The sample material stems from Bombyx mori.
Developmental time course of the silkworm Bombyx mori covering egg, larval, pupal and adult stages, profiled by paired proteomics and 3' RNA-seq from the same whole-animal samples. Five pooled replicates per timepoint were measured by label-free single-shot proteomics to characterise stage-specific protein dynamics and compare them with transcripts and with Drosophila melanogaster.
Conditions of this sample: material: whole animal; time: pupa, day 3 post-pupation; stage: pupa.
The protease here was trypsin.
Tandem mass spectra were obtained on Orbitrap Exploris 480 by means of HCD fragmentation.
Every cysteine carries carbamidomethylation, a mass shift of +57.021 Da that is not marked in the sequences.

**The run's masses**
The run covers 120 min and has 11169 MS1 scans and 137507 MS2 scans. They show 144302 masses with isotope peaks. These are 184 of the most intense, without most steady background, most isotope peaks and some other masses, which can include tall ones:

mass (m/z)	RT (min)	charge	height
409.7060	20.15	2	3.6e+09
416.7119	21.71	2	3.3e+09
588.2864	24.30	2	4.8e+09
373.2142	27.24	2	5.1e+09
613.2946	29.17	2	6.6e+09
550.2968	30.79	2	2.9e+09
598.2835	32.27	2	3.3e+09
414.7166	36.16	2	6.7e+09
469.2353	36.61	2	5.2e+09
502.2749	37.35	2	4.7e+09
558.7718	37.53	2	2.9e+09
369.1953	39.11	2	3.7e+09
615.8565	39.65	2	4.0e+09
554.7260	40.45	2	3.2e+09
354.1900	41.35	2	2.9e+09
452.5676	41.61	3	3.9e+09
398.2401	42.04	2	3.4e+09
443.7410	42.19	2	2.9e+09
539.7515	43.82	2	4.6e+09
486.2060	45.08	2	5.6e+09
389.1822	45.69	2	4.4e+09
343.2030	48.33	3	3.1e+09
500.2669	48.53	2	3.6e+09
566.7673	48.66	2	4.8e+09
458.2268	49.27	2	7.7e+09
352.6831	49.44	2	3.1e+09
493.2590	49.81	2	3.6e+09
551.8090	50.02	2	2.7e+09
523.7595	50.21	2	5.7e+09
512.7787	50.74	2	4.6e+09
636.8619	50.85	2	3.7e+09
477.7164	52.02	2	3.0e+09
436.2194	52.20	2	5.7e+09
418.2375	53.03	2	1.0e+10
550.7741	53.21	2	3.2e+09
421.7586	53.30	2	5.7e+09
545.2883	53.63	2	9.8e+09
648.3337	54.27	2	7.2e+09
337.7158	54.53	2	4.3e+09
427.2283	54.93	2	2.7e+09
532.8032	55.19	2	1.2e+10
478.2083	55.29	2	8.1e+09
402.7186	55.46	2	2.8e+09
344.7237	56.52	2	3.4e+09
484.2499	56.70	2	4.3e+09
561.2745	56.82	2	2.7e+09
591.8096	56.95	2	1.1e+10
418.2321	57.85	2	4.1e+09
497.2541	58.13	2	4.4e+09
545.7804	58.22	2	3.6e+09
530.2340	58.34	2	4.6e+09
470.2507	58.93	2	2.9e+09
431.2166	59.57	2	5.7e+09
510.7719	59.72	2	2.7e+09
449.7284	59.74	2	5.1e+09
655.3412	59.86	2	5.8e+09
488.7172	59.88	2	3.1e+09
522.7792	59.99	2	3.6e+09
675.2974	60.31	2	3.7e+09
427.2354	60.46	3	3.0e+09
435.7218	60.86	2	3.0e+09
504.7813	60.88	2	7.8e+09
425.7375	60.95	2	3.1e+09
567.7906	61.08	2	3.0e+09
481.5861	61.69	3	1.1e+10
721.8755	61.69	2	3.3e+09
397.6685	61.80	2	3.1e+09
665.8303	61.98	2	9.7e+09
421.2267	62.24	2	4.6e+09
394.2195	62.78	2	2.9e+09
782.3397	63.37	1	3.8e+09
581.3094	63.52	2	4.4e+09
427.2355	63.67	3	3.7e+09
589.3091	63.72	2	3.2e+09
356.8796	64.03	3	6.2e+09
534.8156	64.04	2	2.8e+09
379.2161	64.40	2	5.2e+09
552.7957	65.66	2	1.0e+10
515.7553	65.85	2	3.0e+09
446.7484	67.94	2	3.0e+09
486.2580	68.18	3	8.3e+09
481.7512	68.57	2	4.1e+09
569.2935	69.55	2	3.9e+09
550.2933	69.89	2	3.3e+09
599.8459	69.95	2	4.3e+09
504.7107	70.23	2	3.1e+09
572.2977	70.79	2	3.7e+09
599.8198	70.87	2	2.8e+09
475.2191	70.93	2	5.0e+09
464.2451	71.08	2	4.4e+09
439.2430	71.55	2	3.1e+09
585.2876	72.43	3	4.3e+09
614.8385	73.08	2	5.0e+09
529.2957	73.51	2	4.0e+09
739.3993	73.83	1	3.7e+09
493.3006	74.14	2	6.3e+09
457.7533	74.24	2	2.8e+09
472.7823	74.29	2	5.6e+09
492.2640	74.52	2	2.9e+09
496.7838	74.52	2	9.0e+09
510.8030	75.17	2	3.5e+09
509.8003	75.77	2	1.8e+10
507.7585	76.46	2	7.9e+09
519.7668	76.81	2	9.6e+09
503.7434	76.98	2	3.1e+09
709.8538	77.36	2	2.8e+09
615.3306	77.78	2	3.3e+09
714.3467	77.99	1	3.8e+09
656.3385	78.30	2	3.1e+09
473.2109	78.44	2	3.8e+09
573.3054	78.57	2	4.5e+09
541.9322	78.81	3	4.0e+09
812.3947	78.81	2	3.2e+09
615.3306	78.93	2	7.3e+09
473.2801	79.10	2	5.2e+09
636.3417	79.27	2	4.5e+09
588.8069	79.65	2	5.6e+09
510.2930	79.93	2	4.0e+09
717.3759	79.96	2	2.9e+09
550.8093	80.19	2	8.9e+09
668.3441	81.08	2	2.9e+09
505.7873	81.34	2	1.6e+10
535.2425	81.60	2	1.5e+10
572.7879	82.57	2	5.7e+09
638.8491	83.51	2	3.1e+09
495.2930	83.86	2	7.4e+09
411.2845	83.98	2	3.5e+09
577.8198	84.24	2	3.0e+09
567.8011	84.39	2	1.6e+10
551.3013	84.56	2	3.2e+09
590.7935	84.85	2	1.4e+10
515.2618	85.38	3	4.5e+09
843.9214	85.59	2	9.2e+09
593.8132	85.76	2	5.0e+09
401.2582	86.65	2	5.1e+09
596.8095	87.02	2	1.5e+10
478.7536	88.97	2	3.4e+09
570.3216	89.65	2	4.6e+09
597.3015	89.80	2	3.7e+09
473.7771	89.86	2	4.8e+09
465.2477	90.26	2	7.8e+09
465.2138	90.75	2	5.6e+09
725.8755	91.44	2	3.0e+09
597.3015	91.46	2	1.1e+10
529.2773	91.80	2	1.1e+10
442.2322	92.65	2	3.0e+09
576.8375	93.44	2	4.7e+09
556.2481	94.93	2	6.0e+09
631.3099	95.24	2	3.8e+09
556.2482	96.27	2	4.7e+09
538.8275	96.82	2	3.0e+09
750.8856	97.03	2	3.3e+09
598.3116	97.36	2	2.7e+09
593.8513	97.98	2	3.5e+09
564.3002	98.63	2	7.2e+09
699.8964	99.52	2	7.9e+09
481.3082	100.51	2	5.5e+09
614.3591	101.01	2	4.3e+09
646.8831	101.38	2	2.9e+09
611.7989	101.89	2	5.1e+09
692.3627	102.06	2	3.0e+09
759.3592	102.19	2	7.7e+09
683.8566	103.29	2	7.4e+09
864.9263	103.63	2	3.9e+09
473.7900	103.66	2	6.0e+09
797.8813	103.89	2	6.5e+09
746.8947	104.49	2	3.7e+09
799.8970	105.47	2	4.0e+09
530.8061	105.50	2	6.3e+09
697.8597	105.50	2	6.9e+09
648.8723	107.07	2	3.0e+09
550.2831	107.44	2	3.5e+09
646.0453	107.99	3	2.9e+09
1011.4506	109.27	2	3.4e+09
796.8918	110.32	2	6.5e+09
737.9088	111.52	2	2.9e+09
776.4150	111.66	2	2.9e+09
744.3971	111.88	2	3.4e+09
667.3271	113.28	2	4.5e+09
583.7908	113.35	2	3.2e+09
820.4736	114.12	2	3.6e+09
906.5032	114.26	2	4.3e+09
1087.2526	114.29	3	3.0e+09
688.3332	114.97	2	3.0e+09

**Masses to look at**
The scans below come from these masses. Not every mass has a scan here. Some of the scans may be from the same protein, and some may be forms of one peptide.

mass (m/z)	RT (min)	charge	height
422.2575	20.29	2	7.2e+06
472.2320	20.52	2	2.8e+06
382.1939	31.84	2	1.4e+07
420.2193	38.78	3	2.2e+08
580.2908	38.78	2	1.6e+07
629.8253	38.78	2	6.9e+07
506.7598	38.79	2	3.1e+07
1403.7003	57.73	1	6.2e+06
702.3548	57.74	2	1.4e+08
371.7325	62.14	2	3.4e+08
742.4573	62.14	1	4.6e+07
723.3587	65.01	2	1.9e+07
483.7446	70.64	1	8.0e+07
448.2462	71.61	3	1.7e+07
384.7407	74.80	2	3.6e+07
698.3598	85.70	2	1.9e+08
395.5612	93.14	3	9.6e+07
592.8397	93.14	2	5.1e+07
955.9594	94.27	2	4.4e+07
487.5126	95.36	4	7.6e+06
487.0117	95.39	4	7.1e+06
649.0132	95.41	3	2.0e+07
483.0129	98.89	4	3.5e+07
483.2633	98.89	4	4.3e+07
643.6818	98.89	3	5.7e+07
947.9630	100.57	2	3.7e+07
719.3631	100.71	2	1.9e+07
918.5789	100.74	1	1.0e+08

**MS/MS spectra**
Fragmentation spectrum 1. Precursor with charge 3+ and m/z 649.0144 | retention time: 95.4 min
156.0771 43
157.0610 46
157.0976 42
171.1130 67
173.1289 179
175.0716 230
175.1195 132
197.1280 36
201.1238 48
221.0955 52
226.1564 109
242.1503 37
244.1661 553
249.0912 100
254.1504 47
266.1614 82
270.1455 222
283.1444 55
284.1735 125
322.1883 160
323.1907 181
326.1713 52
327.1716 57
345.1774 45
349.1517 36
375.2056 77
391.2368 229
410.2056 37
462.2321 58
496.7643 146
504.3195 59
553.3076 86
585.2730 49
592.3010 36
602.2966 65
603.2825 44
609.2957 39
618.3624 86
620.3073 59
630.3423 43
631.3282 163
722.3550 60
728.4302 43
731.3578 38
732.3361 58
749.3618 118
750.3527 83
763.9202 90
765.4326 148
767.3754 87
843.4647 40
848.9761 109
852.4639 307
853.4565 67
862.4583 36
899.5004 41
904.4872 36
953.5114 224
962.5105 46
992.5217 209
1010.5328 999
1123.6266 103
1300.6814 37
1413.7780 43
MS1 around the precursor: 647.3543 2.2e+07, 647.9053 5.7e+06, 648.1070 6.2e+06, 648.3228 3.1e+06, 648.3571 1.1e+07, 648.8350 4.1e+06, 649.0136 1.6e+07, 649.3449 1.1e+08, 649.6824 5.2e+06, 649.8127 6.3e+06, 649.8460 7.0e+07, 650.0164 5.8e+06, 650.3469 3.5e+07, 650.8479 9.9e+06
Rank 1: M(+15.99)TGIADRLDIDFAIIHK
Estimated probability: 90%
Alternatives: none
Source protein: ribose-phosphate diphosphokinase (733021, Q1HPL4)
Peak assignments:
m/z 221.0955: a2
m/z 249.0912: b2
m/z 266.1614: y2-H2O
m/z 284.1735: y2
m/z 609.2957: b11++
m/z 763.9202: y13++
m/z 843.4647: y7
m/z 848.9761: y15++
m/z 899.5004: y16++
Looks chimeric with: SSIGTSFNLFPK, 2+, precursor 649.34. Ions: b2 175.0716, y2 244.1661, b4 345.1774, y3 391.2368, y4 504.3195, y5 618.3624, y6 765.4326, y7 852.4639, y8 953.5114, y9 1010.5328

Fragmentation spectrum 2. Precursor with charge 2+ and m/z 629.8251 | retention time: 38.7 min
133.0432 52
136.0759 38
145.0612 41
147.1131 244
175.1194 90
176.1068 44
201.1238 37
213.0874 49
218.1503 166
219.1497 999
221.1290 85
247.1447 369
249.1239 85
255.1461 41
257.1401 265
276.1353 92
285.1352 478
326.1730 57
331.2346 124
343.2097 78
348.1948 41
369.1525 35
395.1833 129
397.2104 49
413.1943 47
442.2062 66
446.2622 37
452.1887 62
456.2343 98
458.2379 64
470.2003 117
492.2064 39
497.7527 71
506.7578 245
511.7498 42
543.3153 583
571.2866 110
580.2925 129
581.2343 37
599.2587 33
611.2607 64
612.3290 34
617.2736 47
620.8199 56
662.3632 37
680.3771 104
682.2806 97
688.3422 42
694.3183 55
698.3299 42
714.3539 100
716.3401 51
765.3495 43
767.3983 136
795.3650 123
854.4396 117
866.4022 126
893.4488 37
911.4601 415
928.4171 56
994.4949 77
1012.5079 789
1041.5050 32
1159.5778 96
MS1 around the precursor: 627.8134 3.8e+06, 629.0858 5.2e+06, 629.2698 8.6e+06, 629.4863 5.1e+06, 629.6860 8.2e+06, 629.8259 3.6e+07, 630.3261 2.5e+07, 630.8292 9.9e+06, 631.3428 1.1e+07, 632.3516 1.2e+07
Rank 1: VFTGSSHPDIAK
Estimated probability: 99%
Alternatives: none
Source protein: ribose-phosphate diphosphokinase (733021, Q1HPL4)
Peak assignments:
m/z 145.0612: internal GS
m/z 147.1131: y1
m/z 201.1238: y2-NH3
m/z 213.0874: internal PD
m/z 218.1503: y2
m/z 219.1497: a2
m/z 221.1290: internal FT-CO
m/z 247.1447: b2
m/z 249.1239: internal FT
m/z 326.1730: internal PDI
m/z 331.2346: y3
m/z 348.1948: b3
m/z 369.1525: internal GSSH
m/z 397.2104: internal PDIA
m/z 446.2622: y4
m/z 456.2343: y9++
m/z 497.7527: y10-H2O++
m/z 506.7578: y10++
m/z 543.3153: y5
m/z 571.2866: y11-H2O++
m/z 580.2925: y11++
m/z 620.8199: parent-H2O++
m/z 662.3632: y6-H2O
m/z 680.3771: y6
m/z 688.3422: a7
m/z 698.3299: b7-H2O
m/z 716.3401: b7
m/z 854.4396: y8
m/z 893.4488: y9-H2O
m/z 911.4601: y9
m/z 928.4171: b9
m/z 994.4949: y10-H2O
m/z 1012.5079: y10
m/z 1041.5050: b10
m/z 1159.5778: y11

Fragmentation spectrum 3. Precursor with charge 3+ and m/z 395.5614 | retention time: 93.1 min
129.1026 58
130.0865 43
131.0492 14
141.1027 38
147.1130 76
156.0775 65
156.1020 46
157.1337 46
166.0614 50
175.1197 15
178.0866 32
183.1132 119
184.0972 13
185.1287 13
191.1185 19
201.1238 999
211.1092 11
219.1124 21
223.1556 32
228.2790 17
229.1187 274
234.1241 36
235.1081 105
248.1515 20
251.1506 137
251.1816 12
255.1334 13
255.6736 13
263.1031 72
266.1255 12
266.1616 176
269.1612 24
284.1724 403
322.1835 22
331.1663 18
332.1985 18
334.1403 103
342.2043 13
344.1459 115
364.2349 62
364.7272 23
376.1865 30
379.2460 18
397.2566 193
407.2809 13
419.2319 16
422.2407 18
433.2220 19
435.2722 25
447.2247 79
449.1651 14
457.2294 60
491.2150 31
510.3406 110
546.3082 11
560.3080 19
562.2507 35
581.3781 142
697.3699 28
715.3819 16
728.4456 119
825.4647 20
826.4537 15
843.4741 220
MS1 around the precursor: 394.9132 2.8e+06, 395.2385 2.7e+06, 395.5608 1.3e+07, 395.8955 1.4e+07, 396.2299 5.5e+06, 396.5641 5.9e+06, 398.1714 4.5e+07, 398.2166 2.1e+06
Rank 1: LDIDFAIIHK
Estimated probability: 99%
Alternatives: none
Source protein: ribose-phosphate diphosphokinase (733021, Q1HPL4)
Peak assignments:
m/z 129.1026: y1-H2O
m/z 130.0865: y1-NH3
m/z 147.1130: y1
m/z 157.1337: internal AI-CO
m/z 185.1287: internal AI
m/z 191.1185: internal FA-CO
m/z 201.1238: a2
m/z 211.1092: b2-H2O
m/z 219.1124: internal FA
m/z 223.1556: internal IH-CO
m/z 229.1187: b2
m/z 235.1081: internal DF-CO
m/z 251.1506: internal IH
m/z 255.6736: y4++
m/z 263.1031: internal DF
m/z 266.1616: y2-H2O
m/z 284.1724: y2
m/z 332.1985: internal FAI
m/z 334.1403: internal DFA
m/z 342.2043: b3
m/z 344.1459: internal DID
m/z 364.2349: internal IIH
m/z 364.7272: y6++
m/z 376.1865: internal IDF
m/z 379.2460: y3-H2O
m/z 397.2566: y3
m/z 422.2407: y7++
m/z 435.2722: internal AIIH
m/z 447.2247: internal IDFA
m/z 457.2294: b4
m/z 491.2150: internal DIDF
m/z 510.3406: y4
m/z 581.3781: y5
m/z 728.4456: y6
m/z 825.4647: y7-H2O
m/z 826.4537: y7-NH3
m/z 843.4741: y7

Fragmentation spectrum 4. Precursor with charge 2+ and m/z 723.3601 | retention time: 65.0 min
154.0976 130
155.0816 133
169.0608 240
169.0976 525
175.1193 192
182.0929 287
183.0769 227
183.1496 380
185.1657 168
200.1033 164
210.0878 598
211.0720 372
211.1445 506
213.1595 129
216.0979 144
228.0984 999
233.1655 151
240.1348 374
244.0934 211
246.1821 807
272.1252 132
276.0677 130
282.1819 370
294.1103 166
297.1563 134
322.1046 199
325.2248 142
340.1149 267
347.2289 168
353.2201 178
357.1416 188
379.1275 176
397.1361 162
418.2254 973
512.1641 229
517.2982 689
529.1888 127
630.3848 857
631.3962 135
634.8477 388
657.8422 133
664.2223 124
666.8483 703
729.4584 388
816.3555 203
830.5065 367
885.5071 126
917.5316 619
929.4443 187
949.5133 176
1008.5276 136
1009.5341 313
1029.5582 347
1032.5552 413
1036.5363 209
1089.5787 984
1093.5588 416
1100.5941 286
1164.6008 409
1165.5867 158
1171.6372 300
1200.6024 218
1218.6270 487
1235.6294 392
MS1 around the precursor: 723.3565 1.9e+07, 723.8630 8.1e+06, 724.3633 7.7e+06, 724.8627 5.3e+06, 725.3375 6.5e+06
Rank 1: not identified

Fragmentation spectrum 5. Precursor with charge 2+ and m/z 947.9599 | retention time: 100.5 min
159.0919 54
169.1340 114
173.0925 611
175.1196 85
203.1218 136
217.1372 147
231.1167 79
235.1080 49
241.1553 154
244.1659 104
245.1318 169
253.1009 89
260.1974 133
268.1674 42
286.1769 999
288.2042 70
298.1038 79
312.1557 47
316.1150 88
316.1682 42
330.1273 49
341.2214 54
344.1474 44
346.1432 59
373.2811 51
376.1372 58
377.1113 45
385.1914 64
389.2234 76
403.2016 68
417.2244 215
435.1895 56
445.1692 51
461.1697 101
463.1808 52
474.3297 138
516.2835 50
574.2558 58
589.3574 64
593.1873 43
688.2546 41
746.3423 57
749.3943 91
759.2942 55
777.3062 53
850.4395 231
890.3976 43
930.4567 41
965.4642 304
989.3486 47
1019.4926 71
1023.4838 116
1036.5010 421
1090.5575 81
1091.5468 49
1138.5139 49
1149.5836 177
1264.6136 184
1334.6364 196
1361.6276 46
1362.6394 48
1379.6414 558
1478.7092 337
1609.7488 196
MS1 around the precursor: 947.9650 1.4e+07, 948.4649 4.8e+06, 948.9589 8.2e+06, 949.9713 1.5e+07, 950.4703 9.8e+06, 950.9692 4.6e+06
Rank 1: TAIMVDDLADTCDTILK
Estimated probability: 99%
Alternatives: none
Source protein: ribose-phosphate diphosphokinase (733021, Q1HPL4)
Peak assignments:
m/z 173.0925: b2
m/z 203.1218: internal MV-CO
m/z 217.1372: internal IM-CO
m/z 231.1167: internal MV
m/z 245.1318: internal IM
m/z 260.1974: y2
m/z 268.1674: b3-H2O
m/z 286.1769: b3
m/z 316.1682: internal AIM
m/z 344.1474: internal DDL
m/z 346.1432: internal MVD
m/z 373.2811: y3
m/z 377.1113: internal DTC
m/z 461.1697: internal MVDD
m/z 474.3297: y4
m/z 516.2835: b5
m/z 589.3574: y5
m/z 746.3423: b7
m/z 749.3943: y6
m/z 850.4395: y7
m/z 930.4567: b9
m/z 965.4642: y8
m/z 1036.5010: y9
m/z 1149.5836: y10
m/z 1264.6136: y11
m/z 1361.6276: y12-H2O
m/z 1362.6394: y12-H2O iso1
m/z 1379.6414: y12
m/z 1478.7092: y13
m/z 1609.7488: y14

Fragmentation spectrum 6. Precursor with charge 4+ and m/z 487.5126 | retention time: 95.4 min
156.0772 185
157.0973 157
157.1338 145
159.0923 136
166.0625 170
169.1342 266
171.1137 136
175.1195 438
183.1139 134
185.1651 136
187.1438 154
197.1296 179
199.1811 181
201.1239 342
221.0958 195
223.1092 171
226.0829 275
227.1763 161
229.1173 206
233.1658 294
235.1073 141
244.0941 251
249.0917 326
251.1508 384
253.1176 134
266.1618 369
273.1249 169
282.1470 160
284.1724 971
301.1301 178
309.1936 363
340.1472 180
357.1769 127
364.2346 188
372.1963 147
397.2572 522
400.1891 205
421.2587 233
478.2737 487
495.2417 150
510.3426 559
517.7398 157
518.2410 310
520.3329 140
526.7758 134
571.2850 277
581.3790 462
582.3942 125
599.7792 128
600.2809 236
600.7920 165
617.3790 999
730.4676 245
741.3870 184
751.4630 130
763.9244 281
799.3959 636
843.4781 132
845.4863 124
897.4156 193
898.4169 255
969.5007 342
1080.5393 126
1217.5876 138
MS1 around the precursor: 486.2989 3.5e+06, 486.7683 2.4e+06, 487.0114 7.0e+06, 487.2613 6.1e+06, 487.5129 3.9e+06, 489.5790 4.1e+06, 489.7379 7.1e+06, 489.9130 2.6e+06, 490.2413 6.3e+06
Rank 1: M(+15.99)TGIADRLDIDFAIIHK at M+2
Estimated probability: 99%
Alternatives: none
Source protein: ribose-phosphate diphosphokinase (733021, Q1HPL4)
Peak assignments:
m/z 221.0958: a2
m/z 249.0917: b2
m/z 266.1618: y2-H2O
m/z 284.1724: y2
m/z 357.1769: internal GIAD
m/z 364.2346: internal IIH
m/z 397.2572: y3
m/z 495.2417: b9++
m/z 510.3426: y4
m/z 581.3790: y5
m/z 763.9244: y13++
m/z 843.4781: y7
m/z 1217.5876: b11

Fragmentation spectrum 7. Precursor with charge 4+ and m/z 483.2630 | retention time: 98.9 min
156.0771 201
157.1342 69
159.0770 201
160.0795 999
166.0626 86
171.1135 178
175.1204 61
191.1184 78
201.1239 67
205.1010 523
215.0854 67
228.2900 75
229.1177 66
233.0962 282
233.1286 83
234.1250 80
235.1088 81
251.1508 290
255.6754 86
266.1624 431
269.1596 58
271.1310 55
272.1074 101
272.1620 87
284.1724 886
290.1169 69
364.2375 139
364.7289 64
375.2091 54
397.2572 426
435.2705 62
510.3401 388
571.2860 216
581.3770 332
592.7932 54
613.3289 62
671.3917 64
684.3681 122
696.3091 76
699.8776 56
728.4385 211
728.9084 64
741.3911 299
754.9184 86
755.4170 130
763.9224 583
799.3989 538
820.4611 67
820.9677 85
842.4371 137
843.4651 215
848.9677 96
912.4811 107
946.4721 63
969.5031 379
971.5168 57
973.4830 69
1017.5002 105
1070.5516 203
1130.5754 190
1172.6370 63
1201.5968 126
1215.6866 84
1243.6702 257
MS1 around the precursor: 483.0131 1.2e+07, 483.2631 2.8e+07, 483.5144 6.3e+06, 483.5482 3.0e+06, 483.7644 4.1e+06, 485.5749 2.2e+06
Rank 1: MTGIADRLDIDFAIIHK at M+1
Estimated probability: 99%
Alternatives: none
Source protein: ribose-phosphate diphosphokinase (733021, Q1HPL4)
Peak assignments:
m/z 159.0770: internal TG
m/z 171.1135: internal GI
m/z 201.1239: internal LD-CO
m/z 205.1010: a2
m/z 215.0854: b2-H2O
m/z 229.1177: internal LD
m/z 233.0962: b2
m/z 251.1508: internal IH
m/z 255.6754: y4++
m/z 266.1624: y2-H2O
m/z 272.1074: b3-H2O
m/z 272.1620: internal TGI
m/z 284.1724: y2
m/z 290.1169: b3
m/z 364.2375: internal IIH
m/z 364.7289: y6++
m/z 397.2572: y3
m/z 435.2705: internal AIIH
m/z 510.3401: y4
m/z 581.3770: y5
m/z 592.7932: b11-NH3++
m/z 728.4385: y6
m/z 754.9184: y13-H2O++
m/z 755.4170: y13-NH3++
m/z 763.9224: y13++
m/z 820.4611: y14++
m/z 820.9677: y14++ iso1
m/z 843.4651: y7
m/z 848.9677: y15++
m/z 973.4830: b9
m/z 1201.5968: b11

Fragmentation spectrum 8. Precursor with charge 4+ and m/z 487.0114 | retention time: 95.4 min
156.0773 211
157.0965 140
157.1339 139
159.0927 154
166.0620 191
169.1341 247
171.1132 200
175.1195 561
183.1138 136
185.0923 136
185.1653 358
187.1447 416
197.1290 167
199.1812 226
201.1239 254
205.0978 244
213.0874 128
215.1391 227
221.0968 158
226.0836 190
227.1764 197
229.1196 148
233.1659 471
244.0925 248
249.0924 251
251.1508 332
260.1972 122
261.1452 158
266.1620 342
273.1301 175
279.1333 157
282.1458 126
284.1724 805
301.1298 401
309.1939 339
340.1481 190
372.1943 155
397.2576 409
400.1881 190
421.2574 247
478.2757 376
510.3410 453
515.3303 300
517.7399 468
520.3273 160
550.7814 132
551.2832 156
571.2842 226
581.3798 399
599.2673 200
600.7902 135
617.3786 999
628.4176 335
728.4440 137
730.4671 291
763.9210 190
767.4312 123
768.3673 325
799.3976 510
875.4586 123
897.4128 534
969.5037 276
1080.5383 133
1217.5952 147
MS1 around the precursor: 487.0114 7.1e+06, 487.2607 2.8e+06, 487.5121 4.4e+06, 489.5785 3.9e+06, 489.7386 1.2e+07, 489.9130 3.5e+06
Same neutral mass as scan 1, in a different charge state and at about the same time. Recurring here: that scan's b2, y2 and y13++.
Rank 1: M(+15.99)TGIADRLDIDFAIIHK
Estimated probability: 90%
Alternatives: none
Source protein: ribose-phosphate diphosphokinase (733021, Q1HPL4)
Peak assignments:
m/z 185.0923: b2-CH4SO
m/z 221.0968: a2
m/z 249.0924: b2
m/z 266.1620: y2-H2O
m/z 284.1724: y2
m/z 397.2576: y3
m/z 510.3410: y4
m/z 581.3798: y5
m/z 600.7902: b11-NH3++
m/z 728.4440: y6
m/z 763.9210: y13++
m/z 1217.5952: b11

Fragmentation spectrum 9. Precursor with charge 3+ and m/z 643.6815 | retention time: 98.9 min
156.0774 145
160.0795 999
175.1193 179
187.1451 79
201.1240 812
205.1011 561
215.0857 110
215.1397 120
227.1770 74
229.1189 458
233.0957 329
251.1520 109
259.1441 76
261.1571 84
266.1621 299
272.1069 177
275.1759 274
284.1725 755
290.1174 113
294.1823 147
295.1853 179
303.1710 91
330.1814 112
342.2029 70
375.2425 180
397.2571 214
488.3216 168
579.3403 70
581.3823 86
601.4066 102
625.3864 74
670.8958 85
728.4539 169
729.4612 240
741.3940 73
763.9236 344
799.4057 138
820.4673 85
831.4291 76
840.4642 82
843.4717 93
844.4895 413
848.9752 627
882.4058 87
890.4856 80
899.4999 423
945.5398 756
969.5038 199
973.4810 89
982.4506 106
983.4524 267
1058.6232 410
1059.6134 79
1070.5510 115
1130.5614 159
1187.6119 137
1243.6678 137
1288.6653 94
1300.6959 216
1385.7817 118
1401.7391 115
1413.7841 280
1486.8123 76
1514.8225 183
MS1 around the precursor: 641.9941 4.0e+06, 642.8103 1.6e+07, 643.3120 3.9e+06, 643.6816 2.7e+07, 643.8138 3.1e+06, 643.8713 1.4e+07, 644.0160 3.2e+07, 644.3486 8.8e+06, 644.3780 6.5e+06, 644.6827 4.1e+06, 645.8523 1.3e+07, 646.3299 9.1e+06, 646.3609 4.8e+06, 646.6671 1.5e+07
Compared with scan 8, this peptide measures about 15.99 Da lighter. Recurring here: that scan's y2, y3, y5, y6 and y13++. Shifted by that mass: that scan's b2 to 233.0957.
Rank 1: MTGIADRLDIDFAIIHK
Estimated probability: 99%
Alternatives: none
Source protein: ribose-phosphate diphosphokinase (733021, Q1HPL4)
Peak assignments:
m/z 205.1011: a2
m/z 215.0857: b2-H2O
m/z 233.0957: b2
m/z 266.1621: y2-H2O
m/z 272.1069: b3-H2O
m/z 284.1725: y2
m/z 290.1174: b3
m/z 397.2571: y3
m/z 581.3823: y5
m/z 670.8958: y11++
m/z 728.4539: y6
m/z 763.9236: y13++
m/z 820.4673: y14++
m/z 840.4642: y15-NH3++
m/z 843.4717: y7
m/z 848.9752: y15++
m/z 890.4856: y16-H2O++
m/z 899.4999: y16++
m/z 973.4810: b9
Looks chimeric with: DILTDQLITVR, 2+, precursor 643.87. Ions: y1 175.1193, b2 229.1189, b3 342.2029, y4 488.3216, y5 601.4066, y6 729.4612, y7 844.4895, y8 945.5398, y9 1058.6232

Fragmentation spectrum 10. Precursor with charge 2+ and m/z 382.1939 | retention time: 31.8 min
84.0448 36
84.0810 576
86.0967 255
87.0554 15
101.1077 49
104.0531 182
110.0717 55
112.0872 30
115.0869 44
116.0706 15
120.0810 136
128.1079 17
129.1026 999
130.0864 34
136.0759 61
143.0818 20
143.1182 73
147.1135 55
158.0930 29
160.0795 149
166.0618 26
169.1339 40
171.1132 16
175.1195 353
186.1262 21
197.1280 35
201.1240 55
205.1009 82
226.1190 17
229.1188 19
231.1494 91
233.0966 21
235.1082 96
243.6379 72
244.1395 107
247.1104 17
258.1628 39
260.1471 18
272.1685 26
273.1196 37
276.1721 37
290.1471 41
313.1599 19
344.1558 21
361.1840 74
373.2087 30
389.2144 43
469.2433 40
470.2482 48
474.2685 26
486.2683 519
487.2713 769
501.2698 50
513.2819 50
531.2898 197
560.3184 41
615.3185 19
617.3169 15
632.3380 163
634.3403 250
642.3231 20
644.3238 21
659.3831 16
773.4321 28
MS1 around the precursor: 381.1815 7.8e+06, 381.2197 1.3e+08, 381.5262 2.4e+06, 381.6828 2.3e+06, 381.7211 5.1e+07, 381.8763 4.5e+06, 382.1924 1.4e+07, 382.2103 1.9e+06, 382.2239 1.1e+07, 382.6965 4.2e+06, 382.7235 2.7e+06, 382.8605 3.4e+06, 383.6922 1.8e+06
Rank 1: MTGIADR
Estimated probability: 98%
Alternatives: none
Source protein: ribose-phosphate diphosphokinase (733021, Q1HPL4)
Peak assignments:
m/z 86.0967: immonium L/I
m/z 104.0531: immonium M
m/z 112.0872: immonium R-NH3
m/z 158.0930: y1-NH3
m/z 175.1195: y1
m/z 205.1009: a2
m/z 233.0966: b2
m/z 273.1196: y2-NH3
m/z 290.1471: y2
m/z 344.1558: y3-NH3
m/z 361.1840: y3
m/z 474.2685: y4
m/z 513.2819: y5-H2O
m/z 531.2898: y5
m/z 632.3380: y6

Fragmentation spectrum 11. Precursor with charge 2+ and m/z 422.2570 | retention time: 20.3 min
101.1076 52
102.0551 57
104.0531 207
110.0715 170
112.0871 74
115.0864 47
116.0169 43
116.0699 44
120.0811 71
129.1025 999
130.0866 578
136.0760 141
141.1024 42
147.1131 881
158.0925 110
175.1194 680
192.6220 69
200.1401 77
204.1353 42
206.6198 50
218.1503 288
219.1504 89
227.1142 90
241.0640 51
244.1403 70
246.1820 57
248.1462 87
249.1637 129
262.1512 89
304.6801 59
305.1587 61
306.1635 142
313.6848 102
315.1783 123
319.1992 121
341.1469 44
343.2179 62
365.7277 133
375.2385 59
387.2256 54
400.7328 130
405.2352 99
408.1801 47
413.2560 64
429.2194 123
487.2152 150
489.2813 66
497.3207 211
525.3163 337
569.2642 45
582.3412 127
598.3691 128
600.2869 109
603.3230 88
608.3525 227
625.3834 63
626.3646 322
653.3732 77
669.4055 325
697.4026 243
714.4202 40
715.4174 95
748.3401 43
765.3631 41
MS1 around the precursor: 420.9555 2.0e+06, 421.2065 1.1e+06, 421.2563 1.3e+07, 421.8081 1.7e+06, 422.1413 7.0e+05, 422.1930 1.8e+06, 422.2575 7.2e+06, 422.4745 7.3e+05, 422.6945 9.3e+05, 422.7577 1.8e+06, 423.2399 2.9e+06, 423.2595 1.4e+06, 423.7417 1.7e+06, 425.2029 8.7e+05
Rank 1: SRAPITAK
Estimated probability: 99%
Alternatives: none
Source protein: ribose-phosphate diphosphokinase (733021, Q1HPL4)
Peak assignments:
m/z 101.1076: immonium K
m/z 112.0871: immonium R-NH3
m/z 129.1025: y1-H2O
m/z 130.0866: y1-NH3
m/z 147.1131: y1
m/z 200.1401: y2-H2O
m/z 206.6198: b4++
m/z 218.1503: y2
m/z 227.1142: b2-NH3
m/z 244.1403: b2
m/z 304.6801: b6-H2O++
m/z 313.6848: b6++
m/z 315.1783: b3
m/z 319.1992: y3
m/z 413.2560: parent-H2O++
m/z 497.3207: a5
m/z 525.3163: b5
m/z 598.3691: a6
m/z 608.3525: b6-H2O
m/z 626.3646: b6
m/z 669.4055: a7
m/z 697.4026: b7

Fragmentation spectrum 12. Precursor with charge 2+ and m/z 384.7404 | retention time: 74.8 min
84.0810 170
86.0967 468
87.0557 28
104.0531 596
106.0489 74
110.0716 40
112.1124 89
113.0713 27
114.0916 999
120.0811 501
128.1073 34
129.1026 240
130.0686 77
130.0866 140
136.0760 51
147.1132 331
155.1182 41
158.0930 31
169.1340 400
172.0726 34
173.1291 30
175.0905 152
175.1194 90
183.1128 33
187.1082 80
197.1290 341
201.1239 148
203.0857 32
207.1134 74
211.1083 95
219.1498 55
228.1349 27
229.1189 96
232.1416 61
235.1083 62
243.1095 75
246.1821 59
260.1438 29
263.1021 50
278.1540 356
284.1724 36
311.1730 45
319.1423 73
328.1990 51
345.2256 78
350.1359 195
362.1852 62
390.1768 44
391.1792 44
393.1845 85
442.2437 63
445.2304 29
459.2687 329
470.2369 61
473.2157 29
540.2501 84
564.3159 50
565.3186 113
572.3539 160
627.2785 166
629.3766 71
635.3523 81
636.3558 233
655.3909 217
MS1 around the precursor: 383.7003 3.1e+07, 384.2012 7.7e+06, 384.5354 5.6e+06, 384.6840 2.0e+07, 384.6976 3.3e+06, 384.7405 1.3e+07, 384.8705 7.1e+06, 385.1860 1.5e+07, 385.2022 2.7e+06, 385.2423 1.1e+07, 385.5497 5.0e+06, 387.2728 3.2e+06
Rank 1: (+26.02)-LGLNLGR
Estimated probability: 85%
Alternatives: none
Source protein: ribose-phosphate diphosphokinase (733021, Q1HPL4)
Peak assignments:
m/z 86.0967: immonium L/I
m/z 87.0557: immonium N
m/z 112.1124: a1
m/z 158.0930: y1-NH3
m/z 169.1340: a2
m/z 175.1194: y1
m/z 197.1290: b2
m/z 232.1416: y2
m/z 328.1990: y3-NH3
m/z 345.2256: y3
m/z 442.2437: y4-NH3
m/z 459.2687: y4
m/z 572.3539: y5
m/z 629.3766: y6

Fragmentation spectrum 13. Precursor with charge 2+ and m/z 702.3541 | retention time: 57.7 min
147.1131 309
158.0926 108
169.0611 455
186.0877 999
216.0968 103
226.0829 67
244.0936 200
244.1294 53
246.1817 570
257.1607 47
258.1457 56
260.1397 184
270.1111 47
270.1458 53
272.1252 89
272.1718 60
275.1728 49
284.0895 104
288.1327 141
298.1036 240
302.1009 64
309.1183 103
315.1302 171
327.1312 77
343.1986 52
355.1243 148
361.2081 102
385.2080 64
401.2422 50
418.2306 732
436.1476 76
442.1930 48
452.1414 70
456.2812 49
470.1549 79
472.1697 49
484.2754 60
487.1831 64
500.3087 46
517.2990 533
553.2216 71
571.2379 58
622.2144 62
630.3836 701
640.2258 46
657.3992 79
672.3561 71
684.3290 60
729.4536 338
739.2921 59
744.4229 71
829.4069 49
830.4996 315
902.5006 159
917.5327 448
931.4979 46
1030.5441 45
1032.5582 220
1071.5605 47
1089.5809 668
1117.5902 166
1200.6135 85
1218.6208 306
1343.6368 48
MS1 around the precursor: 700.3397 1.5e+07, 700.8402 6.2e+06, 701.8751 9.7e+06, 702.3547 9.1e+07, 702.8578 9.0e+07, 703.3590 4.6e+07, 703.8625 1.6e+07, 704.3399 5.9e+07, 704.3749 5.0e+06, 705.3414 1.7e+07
Rank 1: ANEGDSTVLVGDVK
Estimated probability: 99%
Alternatives: none
Source protein: ribose-phosphate diphosphokinase (733021, Q1HPL4)
Peak assignments:
m/z 147.1131: y1
m/z 158.0926: a2
m/z 169.0611: b2-NH3
m/z 186.0877: b2
m/z 216.0968: internal NE-CO
m/z 226.0829: internal NE-H2O
m/z 244.0936: internal NE
m/z 246.1817: y2
m/z 272.1252: internal VGD
m/z 284.0895: internal EGD-H2O
m/z 298.1036: b3-NH3
m/z 302.1009: internal EGD
m/z 315.1302: b3
m/z 343.1986: y3-H2O
m/z 355.1243: b4-NH3
m/z 361.2081: y3
m/z 385.2080: internal LVGD
m/z 401.2422: internal STVL
m/z 418.2306: y4
m/z 470.1549: b5-NH3
m/z 487.1831: b5
m/z 517.2990: y5
m/z 630.3836: y6
m/z 729.4536: y7
m/z 830.4996: y8
m/z 917.5327: y9
m/z 1032.5582: y10
m/z 1071.5605: y11-H2O
m/z 1089.5809: y11
m/z 1200.6135: y12-H2O
m/z 1218.6208: y12

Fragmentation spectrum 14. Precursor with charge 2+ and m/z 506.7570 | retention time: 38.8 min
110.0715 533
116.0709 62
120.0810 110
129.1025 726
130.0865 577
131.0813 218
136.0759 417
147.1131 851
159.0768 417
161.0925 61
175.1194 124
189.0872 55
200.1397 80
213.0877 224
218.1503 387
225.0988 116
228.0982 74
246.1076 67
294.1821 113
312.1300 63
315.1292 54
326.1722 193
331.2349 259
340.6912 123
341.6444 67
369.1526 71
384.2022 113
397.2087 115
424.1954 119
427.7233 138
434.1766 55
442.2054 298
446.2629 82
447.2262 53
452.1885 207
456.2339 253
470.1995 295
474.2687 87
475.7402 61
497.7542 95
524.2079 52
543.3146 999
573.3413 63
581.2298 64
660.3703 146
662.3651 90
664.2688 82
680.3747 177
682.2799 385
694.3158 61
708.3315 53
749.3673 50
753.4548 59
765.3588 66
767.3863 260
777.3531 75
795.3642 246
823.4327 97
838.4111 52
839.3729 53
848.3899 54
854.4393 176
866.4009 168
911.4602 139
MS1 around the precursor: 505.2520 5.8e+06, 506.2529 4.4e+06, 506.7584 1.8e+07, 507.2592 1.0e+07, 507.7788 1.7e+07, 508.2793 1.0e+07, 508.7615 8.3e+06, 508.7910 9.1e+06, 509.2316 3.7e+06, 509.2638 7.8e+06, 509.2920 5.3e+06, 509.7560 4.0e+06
Relative to scan 2, this peptide measures about 246.14 Da lighter. The two peak together, so the shorter may have broken off the longer in the ion source. The peaks in common include scan 2's y2, y3, y4, y5, y6, y8, y9 and y9++. Shifted by that mass: that scan's b7 to 470.1995 (b5 here), b9 to 682.2799 (b7 here), b10 to 795.3642 (b8 here).
Rank 1: TGSSHPDIAK
Estimated probability: 99%
Alternatives: none
Source protein: ribose-phosphate diphosphokinase (733021, Q1HPL4)
Peak assignments:
m/z 110.0715: immonium H
m/z 129.1025: y1-H2O
m/z 130.0865: y1-NH3
m/z 131.0813: a2
m/z 147.1131: y1
m/z 159.0768: b2
m/z 200.1397: y2-H2O
m/z 213.0877: internal PD
m/z 218.1503: y2
m/z 225.0988: internal SH
m/z 228.0982: b3-H2O
m/z 246.1076: b3
m/z 312.1300: internal SSH
m/z 315.1292: b4-H2O
m/z 326.1722: internal PDI
m/z 331.2349: y3
m/z 340.6912: y6++
m/z 341.6444: b7++
m/z 369.1526: internal GSSH
m/z 397.2087: internal PDIA
m/z 427.7233: y8++
m/z 442.2054: a5
m/z 446.2629: y4
m/z 447.2262: y9-H2O++
m/z 452.1885: b5-H2O
m/z 456.2339: y9++
m/z 470.1995: b5
m/z 497.7542: parent-H2O++
m/z 543.3146: y5
m/z 662.3651: y6-H2O
m/z 664.2688: b7-H2O
m/z 680.3747: y6
m/z 682.2799: b7
m/z 777.3531: b8-H2O
m/z 795.3642: b8
m/z 838.4111: a9
m/z 848.3899: b9-H2O
m/z 854.4393: y8
m/z 866.4009: b9
m/z 911.4602: y9

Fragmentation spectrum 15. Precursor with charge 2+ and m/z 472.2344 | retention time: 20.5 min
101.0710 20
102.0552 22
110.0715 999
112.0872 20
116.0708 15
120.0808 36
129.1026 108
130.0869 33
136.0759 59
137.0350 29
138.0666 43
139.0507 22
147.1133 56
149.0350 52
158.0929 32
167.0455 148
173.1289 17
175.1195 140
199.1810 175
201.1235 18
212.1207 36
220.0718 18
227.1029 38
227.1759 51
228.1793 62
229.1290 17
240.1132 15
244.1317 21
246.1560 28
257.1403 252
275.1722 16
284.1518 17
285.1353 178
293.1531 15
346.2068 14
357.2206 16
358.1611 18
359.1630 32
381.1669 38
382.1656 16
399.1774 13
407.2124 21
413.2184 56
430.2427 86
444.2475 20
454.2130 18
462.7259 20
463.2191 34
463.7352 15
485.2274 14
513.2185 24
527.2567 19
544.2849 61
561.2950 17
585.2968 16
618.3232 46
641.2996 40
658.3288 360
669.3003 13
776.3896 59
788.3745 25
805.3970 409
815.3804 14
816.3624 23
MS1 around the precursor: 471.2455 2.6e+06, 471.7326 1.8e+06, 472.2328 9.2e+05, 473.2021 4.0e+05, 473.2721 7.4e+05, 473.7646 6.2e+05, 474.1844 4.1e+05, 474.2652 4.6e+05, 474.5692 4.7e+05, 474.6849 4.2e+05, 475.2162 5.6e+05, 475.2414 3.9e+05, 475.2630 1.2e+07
Rank 1: HFNNPSAR at M+1
Estimated probability: 99%
Alternatives: none
Source protein: ribose-phosphate diphosphokinase (733021, Q1HPL4)
Peak assignments:
m/z 110.0715: immonium H
m/z 112.0872: immonium R-NH3
m/z 120.0808: immonium F
m/z 158.0929: y1-NH3
m/z 175.1195: y1
m/z 229.1290: y2-NH3
m/z 246.1560: y2
m/z 257.1403: a2
m/z 285.1353: b2
m/z 381.1669: b3-H2O
m/z 399.1774: b3
m/z 413.2184: y4-NH3
m/z 430.2427: y4
m/z 462.7259: parent-H2O++
m/z 463.2191: parent-NH3++
m/z 485.2274: a4
m/z 513.2185: b4
m/z 527.2567: y5-NH3
m/z 544.2849: y5
m/z 641.2996: y6-NH3
m/z 658.3288: y6
m/z 788.3745: y7-NH3
m/z 805.3970: y7

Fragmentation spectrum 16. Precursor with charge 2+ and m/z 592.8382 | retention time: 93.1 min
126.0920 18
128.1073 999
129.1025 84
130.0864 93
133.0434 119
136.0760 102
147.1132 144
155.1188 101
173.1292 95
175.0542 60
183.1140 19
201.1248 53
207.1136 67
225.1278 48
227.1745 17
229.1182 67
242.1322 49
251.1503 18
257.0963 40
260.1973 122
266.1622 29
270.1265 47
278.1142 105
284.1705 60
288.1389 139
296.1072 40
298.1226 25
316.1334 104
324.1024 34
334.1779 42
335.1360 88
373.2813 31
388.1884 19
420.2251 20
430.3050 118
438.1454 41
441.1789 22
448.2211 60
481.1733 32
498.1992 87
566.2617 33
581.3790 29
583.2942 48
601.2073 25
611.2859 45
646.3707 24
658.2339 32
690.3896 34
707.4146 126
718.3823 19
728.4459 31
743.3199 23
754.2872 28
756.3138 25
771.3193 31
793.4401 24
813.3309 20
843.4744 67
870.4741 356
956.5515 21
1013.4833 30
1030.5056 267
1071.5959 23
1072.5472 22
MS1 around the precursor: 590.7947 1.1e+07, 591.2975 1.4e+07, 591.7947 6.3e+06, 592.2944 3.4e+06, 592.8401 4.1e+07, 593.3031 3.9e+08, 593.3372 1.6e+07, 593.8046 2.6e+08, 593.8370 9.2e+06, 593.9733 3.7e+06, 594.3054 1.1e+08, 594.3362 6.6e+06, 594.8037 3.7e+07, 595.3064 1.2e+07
The same neutral mass as scan 3, at another charge and at about the same time. Shared peaks include that scan's b2, y1, y2, y5, y6 and y7.
Rank 1: LDIDFAIIHK
Estimated probability: 90%
Alternatives: none
Source protein: ribose-phosphate diphosphokinase (733021, Q1HPL4)
Peak assignments:
m/z 129.1025: y1-H2O
m/z 130.0864: y1-NH3
m/z 147.1132: y1
m/z 201.1248: a2
m/z 229.1182: b2
m/z 266.1622: y2-H2O
m/z 284.1705: y2
m/z 581.3790: y5
m/z 728.4459: y6
m/z 843.4744: y7
m/z 956.5515: y8
m/z 1071.5959: y9

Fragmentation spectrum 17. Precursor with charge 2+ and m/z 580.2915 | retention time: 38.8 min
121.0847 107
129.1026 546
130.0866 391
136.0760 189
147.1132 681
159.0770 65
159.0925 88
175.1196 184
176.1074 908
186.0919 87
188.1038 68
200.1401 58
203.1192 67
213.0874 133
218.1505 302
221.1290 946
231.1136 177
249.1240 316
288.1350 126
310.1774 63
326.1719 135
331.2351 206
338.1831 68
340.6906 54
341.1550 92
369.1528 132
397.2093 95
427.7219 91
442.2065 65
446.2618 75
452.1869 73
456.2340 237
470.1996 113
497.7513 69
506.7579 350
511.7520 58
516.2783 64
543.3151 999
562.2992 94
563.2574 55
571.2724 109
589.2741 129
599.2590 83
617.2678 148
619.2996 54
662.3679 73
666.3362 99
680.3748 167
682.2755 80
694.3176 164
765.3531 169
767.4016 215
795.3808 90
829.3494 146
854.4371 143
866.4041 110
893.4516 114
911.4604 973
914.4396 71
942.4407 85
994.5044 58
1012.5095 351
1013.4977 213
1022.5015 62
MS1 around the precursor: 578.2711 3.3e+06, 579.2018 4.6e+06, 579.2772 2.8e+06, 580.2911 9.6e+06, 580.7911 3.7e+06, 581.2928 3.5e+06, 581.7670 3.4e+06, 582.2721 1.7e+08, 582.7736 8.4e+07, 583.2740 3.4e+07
Relative to scan 2, this peptide measures about 99.07 Da lighter. The two peak together, so the shorter may have broken off the longer in the ion source. The peaks in common include scan 2's y4, y5, y6, y8, y9, y9++, y10 and y10++. Moved by the same mass: that scan's b3 to 249.1240 (b2 here), b7 to 617.2678 (b6 here), b9 to 829.3494 (b8 here), b10 to 942.4407 (b9 here).
Rank 1: FTGSSHPDIAK
Estimated probability: 99%
Alternatives: none
Source protein: ribose-phosphate diphosphokinase (733021, Q1HPL4)
Peak assignments:
m/z 129.1026: y1-H2O
m/z 130.0866: y1-NH3
m/z 147.1132: y1
m/z 159.0770: internal TG
m/z 200.1401: y2-H2O
m/z 213.0874: internal PD
m/z 218.1505: y2
m/z 221.1290: a2
m/z 231.1136: b2-H2O
m/z 249.1240: b2
m/z 288.1350: b3-H2O
m/z 326.1719: internal PDI
m/z 331.2351: y3
m/z 340.6906: y6++
m/z 369.1528: internal GSSH
m/z 397.2093: internal PDIA
m/z 427.7219: y8++
m/z 446.2618: y4
m/z 456.2340: y9++
m/z 497.7513: y10-H2O++
m/z 506.7579: y10++
m/z 543.3151: y5
m/z 589.2741: a6
m/z 599.2590: b6-H2O
m/z 617.2678: b6
m/z 662.3679: y6-H2O
m/z 680.3748: y6
m/z 767.4016: y7
m/z 829.3494: b8
m/z 854.4371: y8
m/z 893.4516: y9-H2O
m/z 911.4604: y9
m/z 914.4396: a9
m/z 942.4407: b9
m/z 994.5044: y10-H2O
m/z 1012.5095: y10

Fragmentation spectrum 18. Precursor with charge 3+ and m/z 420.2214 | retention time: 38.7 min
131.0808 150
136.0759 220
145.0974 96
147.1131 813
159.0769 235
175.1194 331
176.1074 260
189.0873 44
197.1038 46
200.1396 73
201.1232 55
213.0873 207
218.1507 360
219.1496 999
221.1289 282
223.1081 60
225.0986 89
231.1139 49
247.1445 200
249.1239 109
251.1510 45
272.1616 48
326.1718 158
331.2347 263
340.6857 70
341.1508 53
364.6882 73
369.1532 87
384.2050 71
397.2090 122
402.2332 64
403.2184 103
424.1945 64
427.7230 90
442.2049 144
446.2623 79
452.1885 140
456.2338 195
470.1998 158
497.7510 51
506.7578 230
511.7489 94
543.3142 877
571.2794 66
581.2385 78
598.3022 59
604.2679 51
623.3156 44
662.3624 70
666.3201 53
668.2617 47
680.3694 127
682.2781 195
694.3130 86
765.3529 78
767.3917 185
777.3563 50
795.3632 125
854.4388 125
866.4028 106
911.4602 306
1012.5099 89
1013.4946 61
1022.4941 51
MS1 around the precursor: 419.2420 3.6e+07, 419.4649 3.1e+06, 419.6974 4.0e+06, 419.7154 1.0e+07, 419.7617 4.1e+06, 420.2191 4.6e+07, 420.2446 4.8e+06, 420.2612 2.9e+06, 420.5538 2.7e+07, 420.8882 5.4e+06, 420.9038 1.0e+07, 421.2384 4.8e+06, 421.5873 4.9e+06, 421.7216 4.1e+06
Same neutral mass as scan 2, in a different charge state and at about the same time. Shared peaks include that scan's y4, y5, y6, y8, y9, y9++, y10 and y10++.
Rank 1: VFTGSSHPDIAK
Estimated probability: 99%
Alternatives: none
Source protein: ribose-phosphate diphosphokinase (733021, Q1HPL4)
Peak assignments:
m/z 131.0808: internal TG-CO
m/z 147.1131: y1
m/z 159.0769: internal TG
m/z 197.1038: internal SH-CO
m/z 200.1396: y2-H2O
m/z 201.1232: y2-NH3
m/z 213.0873: internal PD
m/z 218.1507: y2
m/z 219.1496: a2
m/z 221.1289: internal FT-CO
m/z 225.0986: internal SH
m/z 231.1139: internal FT-H2O
m/z 247.1445: b2
m/z 249.1239: internal FT
m/z 272.1616: y5++
m/z 326.1718: internal PDI
m/z 331.2347: y3
m/z 369.1532: internal GSSH
m/z 384.2050: y7++
m/z 397.2090: internal PDIA
m/z 427.7230: y8++
m/z 446.2623: y4
m/z 456.2338: y9++
m/z 497.7510: y10-H2O++
m/z 506.7578: y10++
m/z 543.3142: y5
m/z 662.3624: y6-H2O
m/z 680.3694: y6
m/z 854.4388: y8
m/z 911.4602: y9
m/z 1012.5099: y10

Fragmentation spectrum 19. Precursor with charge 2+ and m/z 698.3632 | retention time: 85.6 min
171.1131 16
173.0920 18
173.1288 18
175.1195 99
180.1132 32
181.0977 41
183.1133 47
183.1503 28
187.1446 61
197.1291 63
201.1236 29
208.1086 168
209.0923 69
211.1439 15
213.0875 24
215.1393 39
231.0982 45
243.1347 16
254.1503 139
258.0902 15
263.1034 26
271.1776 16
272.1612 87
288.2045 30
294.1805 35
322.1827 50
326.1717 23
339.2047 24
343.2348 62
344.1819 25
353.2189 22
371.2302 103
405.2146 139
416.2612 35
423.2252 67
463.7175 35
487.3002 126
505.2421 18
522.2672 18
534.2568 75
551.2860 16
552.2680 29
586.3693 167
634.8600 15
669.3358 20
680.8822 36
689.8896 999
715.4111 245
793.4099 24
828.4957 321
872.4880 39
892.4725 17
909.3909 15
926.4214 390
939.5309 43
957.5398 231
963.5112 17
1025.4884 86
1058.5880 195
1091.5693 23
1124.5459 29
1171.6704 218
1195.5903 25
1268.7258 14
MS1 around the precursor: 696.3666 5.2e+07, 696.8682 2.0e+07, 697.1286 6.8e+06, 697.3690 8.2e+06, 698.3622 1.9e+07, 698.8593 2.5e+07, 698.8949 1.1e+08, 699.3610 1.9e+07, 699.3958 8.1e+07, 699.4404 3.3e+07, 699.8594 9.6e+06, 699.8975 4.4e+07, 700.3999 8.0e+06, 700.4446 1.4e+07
Rank 1: VTAVVPCFPYSR
Estimated probability: 90%
Alternatives: none
Source protein: ribose-phosphate diphosphokinase (733021, Q1HPL4)
Peak assignments:
m/z 173.1288: a2
m/z 175.1195: y1
m/z 183.1133: b2-H2O
m/z 201.1236: b2
m/z 254.1503: b3-H2O
m/z 272.1612: b3
m/z 343.2348: a4
m/z 353.2189: b4-H2O
m/z 371.2302: b4
m/z 463.7175: y7++
m/z 505.2421: y4-NH3
m/z 522.2672: y4
m/z 669.3358: y5
m/z 909.3909: y7-NH3
m/z 926.4214: y7
m/z 1025.4884: y8
m/z 1124.5459: y9
m/z 1195.5903: y10
Looks chimeric with: QPLTELEVAQLR, 2+, precursor 698.90. Ions: y2 288.2045, b3 339.2047, y3 416.2612, y4 487.3002, y5 586.3693, y6 715.4111, y7 828.4957, y8 957.5398, y9 1058.5880, y10 1171.6704, y11 1268.7258

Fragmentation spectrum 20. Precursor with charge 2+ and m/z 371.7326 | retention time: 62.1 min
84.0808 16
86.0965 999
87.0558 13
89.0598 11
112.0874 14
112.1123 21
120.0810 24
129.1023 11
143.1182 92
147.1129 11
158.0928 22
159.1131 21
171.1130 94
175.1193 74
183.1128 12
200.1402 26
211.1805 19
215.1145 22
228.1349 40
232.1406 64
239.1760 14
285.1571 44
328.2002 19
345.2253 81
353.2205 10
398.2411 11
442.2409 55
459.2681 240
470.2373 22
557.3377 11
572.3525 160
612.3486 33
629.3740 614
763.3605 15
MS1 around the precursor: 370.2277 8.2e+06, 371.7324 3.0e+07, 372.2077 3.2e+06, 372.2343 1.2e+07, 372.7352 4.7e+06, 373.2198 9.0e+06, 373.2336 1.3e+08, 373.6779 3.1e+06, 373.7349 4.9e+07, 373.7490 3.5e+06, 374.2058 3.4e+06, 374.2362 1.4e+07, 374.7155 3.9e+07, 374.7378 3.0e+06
Relative to scan 12, this peptide measures about 26.02 Da lighter. The peaks in common include that scan's y1, y2, y3, y4, y5 and y6. Shifted by that mass: scan 12's b2 to 171.1130.
Rank 1: LGLNLGR
Estimated probability: 98%
Alternatives: none
Source protein: ribose-phosphate diphosphokinase (733021, Q1HPL4)
Peak assignments:
m/z 86.0965: immonium L/I
m/z 87.0558: immonium N
m/z 112.0874: immonium R-NH3
m/z 143.1182: a2
m/z 158.0928: y1-NH3
m/z 171.1130: b2
m/z 175.1193: y1
m/z 200.1402: internal LN-CO
m/z 215.1145: y2-NH3
m/z 228.1349: internal LN
m/z 232.1406: y2
m/z 285.1571: internal GLN
m/z 328.2002: y3-NH3
m/z 345.2253: y3
m/z 398.2411: b4
m/z 442.2409: y4-NH3
m/z 459.2681: y4
m/z 572.3525: y5
m/z 612.3486: y6-NH3
m/z 629.3740: y6

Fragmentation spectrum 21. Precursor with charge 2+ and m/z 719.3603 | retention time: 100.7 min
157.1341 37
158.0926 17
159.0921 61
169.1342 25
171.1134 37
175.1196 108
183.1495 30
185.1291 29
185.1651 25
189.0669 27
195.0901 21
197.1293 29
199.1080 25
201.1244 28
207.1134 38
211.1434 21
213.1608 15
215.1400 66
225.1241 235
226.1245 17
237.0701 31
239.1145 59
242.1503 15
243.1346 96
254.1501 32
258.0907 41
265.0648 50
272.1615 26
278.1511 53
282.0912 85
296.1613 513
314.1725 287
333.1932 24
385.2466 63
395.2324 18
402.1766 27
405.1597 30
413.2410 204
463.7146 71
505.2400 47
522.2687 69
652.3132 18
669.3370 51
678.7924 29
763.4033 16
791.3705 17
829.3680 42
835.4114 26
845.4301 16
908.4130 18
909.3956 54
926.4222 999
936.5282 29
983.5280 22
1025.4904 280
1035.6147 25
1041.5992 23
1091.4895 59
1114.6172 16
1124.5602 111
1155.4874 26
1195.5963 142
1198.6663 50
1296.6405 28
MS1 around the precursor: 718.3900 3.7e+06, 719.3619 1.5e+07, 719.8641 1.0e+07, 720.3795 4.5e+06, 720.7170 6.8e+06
Compared with scan 19, the neutral mass is about 41.99 Da heavier. The peaks in common include scan 19's y1, y4, y5, y7, y7++, y8, y9 and y10.
Rank 1: (+42.01)-VTAVVPCFPYSR
Estimated probability: 85%
Alternatives: none
Source protein: ribose-phosphate diphosphokinase (733021, Q1HPL4)
Peak assignments:
m/z 158.0926: y1-NH3
m/z 169.1342: internal VP-CO
m/z 171.1134: internal AV
m/z 175.1196: y1
m/z 197.1293: internal VP
m/z 215.1400: a2
m/z 225.1241: b2-H2O
m/z 243.1346: b2
m/z 254.1501: internal TAV-H2O
m/z 258.0907: internal PC
m/z 272.1615: internal TAV
m/z 296.1613: b3-H2O
m/z 314.1725: b3
m/z 385.2466: a4
m/z 395.2324: b4-H2O
m/z 405.1597: internal PCF
m/z 413.2410: b4
m/z 463.7146: y7++
m/z 505.2400: y4-NH3
m/z 522.2687: y4
m/z 652.3132: y5-NH3
m/z 669.3370: y5
m/z 829.3680: y6
m/z 908.4130: y7-H2O
m/z 909.3956: y7-NH3
m/z 926.4222: y7
m/z 1025.4904: y8
m/z 1124.5602: y9
m/z 1195.5963: y10
m/z 1296.6405: y11

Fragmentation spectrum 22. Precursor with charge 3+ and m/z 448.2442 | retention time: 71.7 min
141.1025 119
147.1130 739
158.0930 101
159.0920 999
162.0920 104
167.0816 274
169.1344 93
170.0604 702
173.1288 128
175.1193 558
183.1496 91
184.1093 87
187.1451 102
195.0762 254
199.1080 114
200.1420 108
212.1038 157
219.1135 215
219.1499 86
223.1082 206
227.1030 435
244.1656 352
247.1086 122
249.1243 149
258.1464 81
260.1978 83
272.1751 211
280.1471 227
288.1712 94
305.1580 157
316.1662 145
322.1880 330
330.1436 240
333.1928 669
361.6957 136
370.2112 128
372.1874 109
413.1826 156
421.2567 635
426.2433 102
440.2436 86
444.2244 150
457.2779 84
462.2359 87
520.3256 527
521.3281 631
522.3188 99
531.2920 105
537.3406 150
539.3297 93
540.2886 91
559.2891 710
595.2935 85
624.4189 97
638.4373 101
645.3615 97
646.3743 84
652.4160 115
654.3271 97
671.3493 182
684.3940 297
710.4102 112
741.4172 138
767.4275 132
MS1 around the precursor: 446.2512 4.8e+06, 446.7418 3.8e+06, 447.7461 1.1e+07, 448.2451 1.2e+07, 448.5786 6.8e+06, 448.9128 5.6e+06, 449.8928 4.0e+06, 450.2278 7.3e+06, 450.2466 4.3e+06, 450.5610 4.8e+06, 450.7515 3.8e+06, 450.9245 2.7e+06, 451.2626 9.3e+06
Rank 1: WIKENIPEWK
Estimated probability: 99%
Alternatives: none
Source protein: ribose-phosphate diphosphokinase (733021, Q1HPL4)
Peak assignments:
m/z 147.1130: y1
m/z 159.0920: immonium W
m/z 223.1082: y3-NH3++
m/z 272.1751: a2
m/z 280.1471: y4++
m/z 316.1662: y2-NH3
m/z 333.1928: y2
m/z 372.1874: internal KEN
m/z 413.1826: internal PEW
m/z 444.2244: y3-H2O
m/z 462.2359: y3
m/z 559.2891: y4
m/z 654.3271: b5-NH3
m/z 671.3493: b5

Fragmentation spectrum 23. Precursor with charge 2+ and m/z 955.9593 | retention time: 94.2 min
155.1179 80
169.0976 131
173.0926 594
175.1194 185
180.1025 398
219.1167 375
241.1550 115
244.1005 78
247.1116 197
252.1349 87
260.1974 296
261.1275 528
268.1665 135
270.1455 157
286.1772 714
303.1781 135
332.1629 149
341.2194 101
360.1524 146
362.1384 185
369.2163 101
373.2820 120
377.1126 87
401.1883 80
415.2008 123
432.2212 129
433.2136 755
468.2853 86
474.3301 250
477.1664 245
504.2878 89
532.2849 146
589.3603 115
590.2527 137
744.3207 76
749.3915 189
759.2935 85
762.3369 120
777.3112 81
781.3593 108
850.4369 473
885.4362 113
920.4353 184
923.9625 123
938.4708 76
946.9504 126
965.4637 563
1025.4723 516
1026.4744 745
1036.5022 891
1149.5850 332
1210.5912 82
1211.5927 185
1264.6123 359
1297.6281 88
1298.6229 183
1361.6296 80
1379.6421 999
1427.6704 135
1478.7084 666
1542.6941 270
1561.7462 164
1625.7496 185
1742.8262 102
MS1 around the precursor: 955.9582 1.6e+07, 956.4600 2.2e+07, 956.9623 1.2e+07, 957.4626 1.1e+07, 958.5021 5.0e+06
Against scan 5, this peptide measures about 16.00 Da heavier. The peaks in common include that scan's y6, y7, y8, y9, y10, y11, y12 and y13. Moved by the same mass: that scan's b5 to 532.2849, b7 to 762.3369, y14 to 1625.7496.
Rank 1: TAIM(+15.99)VDDLADTCDTILK
Estimated probability: 99%
Alternatives: none
Source protein: ribose-phosphate diphosphokinase (733021, Q1HPL4)
Peak assignments:
m/z 173.0926: b2
m/z 219.1167: internal M(+15.99)V-CO
m/z 247.1116: internal M(+15.99)V
m/z 260.1974: y2
m/z 261.1275: internal IM(+15.99)
m/z 268.1665: b3-H2O
m/z 286.1772: b3
m/z 332.1629: internal AIM(+15.99)
m/z 362.1384: internal M(+15.99)VD
m/z 369.2163: b4-CH4SO
m/z 373.2820: y3
m/z 377.1126: internal DTC
m/z 415.2008: b4-H2O
m/z 433.2136: b4
m/z 468.2853: b5-CH4SO
m/z 474.3301: y4
m/z 477.1664: internal M(+15.99)VDD
m/z 504.2878: a5
m/z 532.2849: b5
m/z 589.3603: y5
m/z 744.3207: b7-H2O
m/z 749.3915: y6
m/z 762.3369: b7
m/z 850.4369: y7
m/z 923.9625: parent-CH4SO++
m/z 946.9504: parent-H2O++
m/z 965.4637: y8
m/z 1036.5022: y9
m/z 1149.5850: y10
m/z 1264.6123: y11
m/z 1361.6296: y12-H2O
m/z 1379.6421: y12
m/z 1478.7084: y13
m/z 1561.7462: y14-CH4SO
m/z 1625.7496: y14

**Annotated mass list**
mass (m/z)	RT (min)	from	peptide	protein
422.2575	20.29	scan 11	SRAPITAK	ribose-phosphate diphosphokinase (Q1HPL4)
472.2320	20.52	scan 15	HFNNPSAR at M+1	ribose-phosphate diphosphokinase (Q1HPL4)
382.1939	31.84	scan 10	MTGIADR	ribose-phosphate diphosphokinase (Q1HPL4)
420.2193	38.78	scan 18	VFTGSSHPDIAK	ribose-phosphate diphosphokinase (Q1HPL4)
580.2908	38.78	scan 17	FTGSSHPDIAK	ribose-phosphate diphosphokinase (Q1HPL4)
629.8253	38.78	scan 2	VFTGSSHPDIAK	ribose-phosphate diphosphokinase (Q1HPL4)
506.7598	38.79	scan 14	TGSSHPDIAK	ribose-phosphate diphosphokinase (Q1HPL4)
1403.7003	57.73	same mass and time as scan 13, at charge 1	ANEGDSTVLVGDVK	ribose-phosphate diphosphokinase (Q1HPL4)
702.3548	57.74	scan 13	ANEGDSTVLVGDVK	ribose-phosphate diphosphokinase (Q1HPL4)
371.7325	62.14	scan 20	LGLNLGR	ribose-phosphate diphosphokinase (Q1HPL4)
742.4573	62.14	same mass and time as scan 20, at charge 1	LGLNLGR	ribose-phosphate diphosphokinase (Q1HPL4)
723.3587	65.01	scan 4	unknown	-
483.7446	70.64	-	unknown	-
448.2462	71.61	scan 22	WIKENIPEWK	ribose-phosphate diphosphokinase (Q1HPL4)
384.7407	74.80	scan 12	(+26.02)-LGLNLGR	ribose-phosphate diphosphokinase (Q1HPL4)
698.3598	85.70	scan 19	VTAVVPCFPYSR	ribose-phosphate diphosphokinase (Q1HPL4)
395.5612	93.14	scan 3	LDIDFAIIHK	ribose-phosphate diphosphokinase (Q1HPL4)
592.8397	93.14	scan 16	LDIDFAIIHK	ribose-phosphate diphosphokinase (Q1HPL4)
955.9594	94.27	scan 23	TAIM(+15.99)VDDLADTCDTILK	ribose-phosphate diphosphokinase (Q1HPL4)
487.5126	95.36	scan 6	M(+15.99)TGIADRLDIDFAIIHK at M+2	ribose-phosphate diphosphokinase (Q1HPL4)
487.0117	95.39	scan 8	M(+15.99)TGIADRLDIDFAIIHK	ribose-phosphate diphosphokinase (Q1HPL4)
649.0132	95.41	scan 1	M(+15.99)TGIADRLDIDFAIIHK	ribose-phosphate diphosphokinase (Q1HPL4)
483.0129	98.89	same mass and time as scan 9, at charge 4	MTGIADRLDIDFAIIHK	ribose-phosphate diphosphokinase (Q1HPL4)
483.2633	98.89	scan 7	MTGIADRLDIDFAIIHK at M+1	ribose-phosphate diphosphokinase (Q1HPL4)
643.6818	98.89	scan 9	MTGIADRLDIDFAIIHK	ribose-phosphate diphosphokinase (Q1HPL4)
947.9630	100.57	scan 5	TAIMVDDLADTCDTILK	ribose-phosphate diphosphokinase (Q1HPL4)
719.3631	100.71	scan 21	(+42.01)-VTAVVPCFPYSR	ribose-phosphate diphosphokinase (Q1HPL4)
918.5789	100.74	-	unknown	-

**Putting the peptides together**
- Scans 1, 2, 3, 5, 6, 7, 8, 9, 10, 11, 12, 13, 14, 15, 16, 17, 18, 19, 20, 21, 22 and 23: 13 peptides of ribose-phosphate diphosphokinase (733021, Q1HPL4). These scans cover residues 17-24, 30-41, 47-53, 109-120, 127-134, 178-187, 202-218, 223-236 and 239-255 of its 342 residues.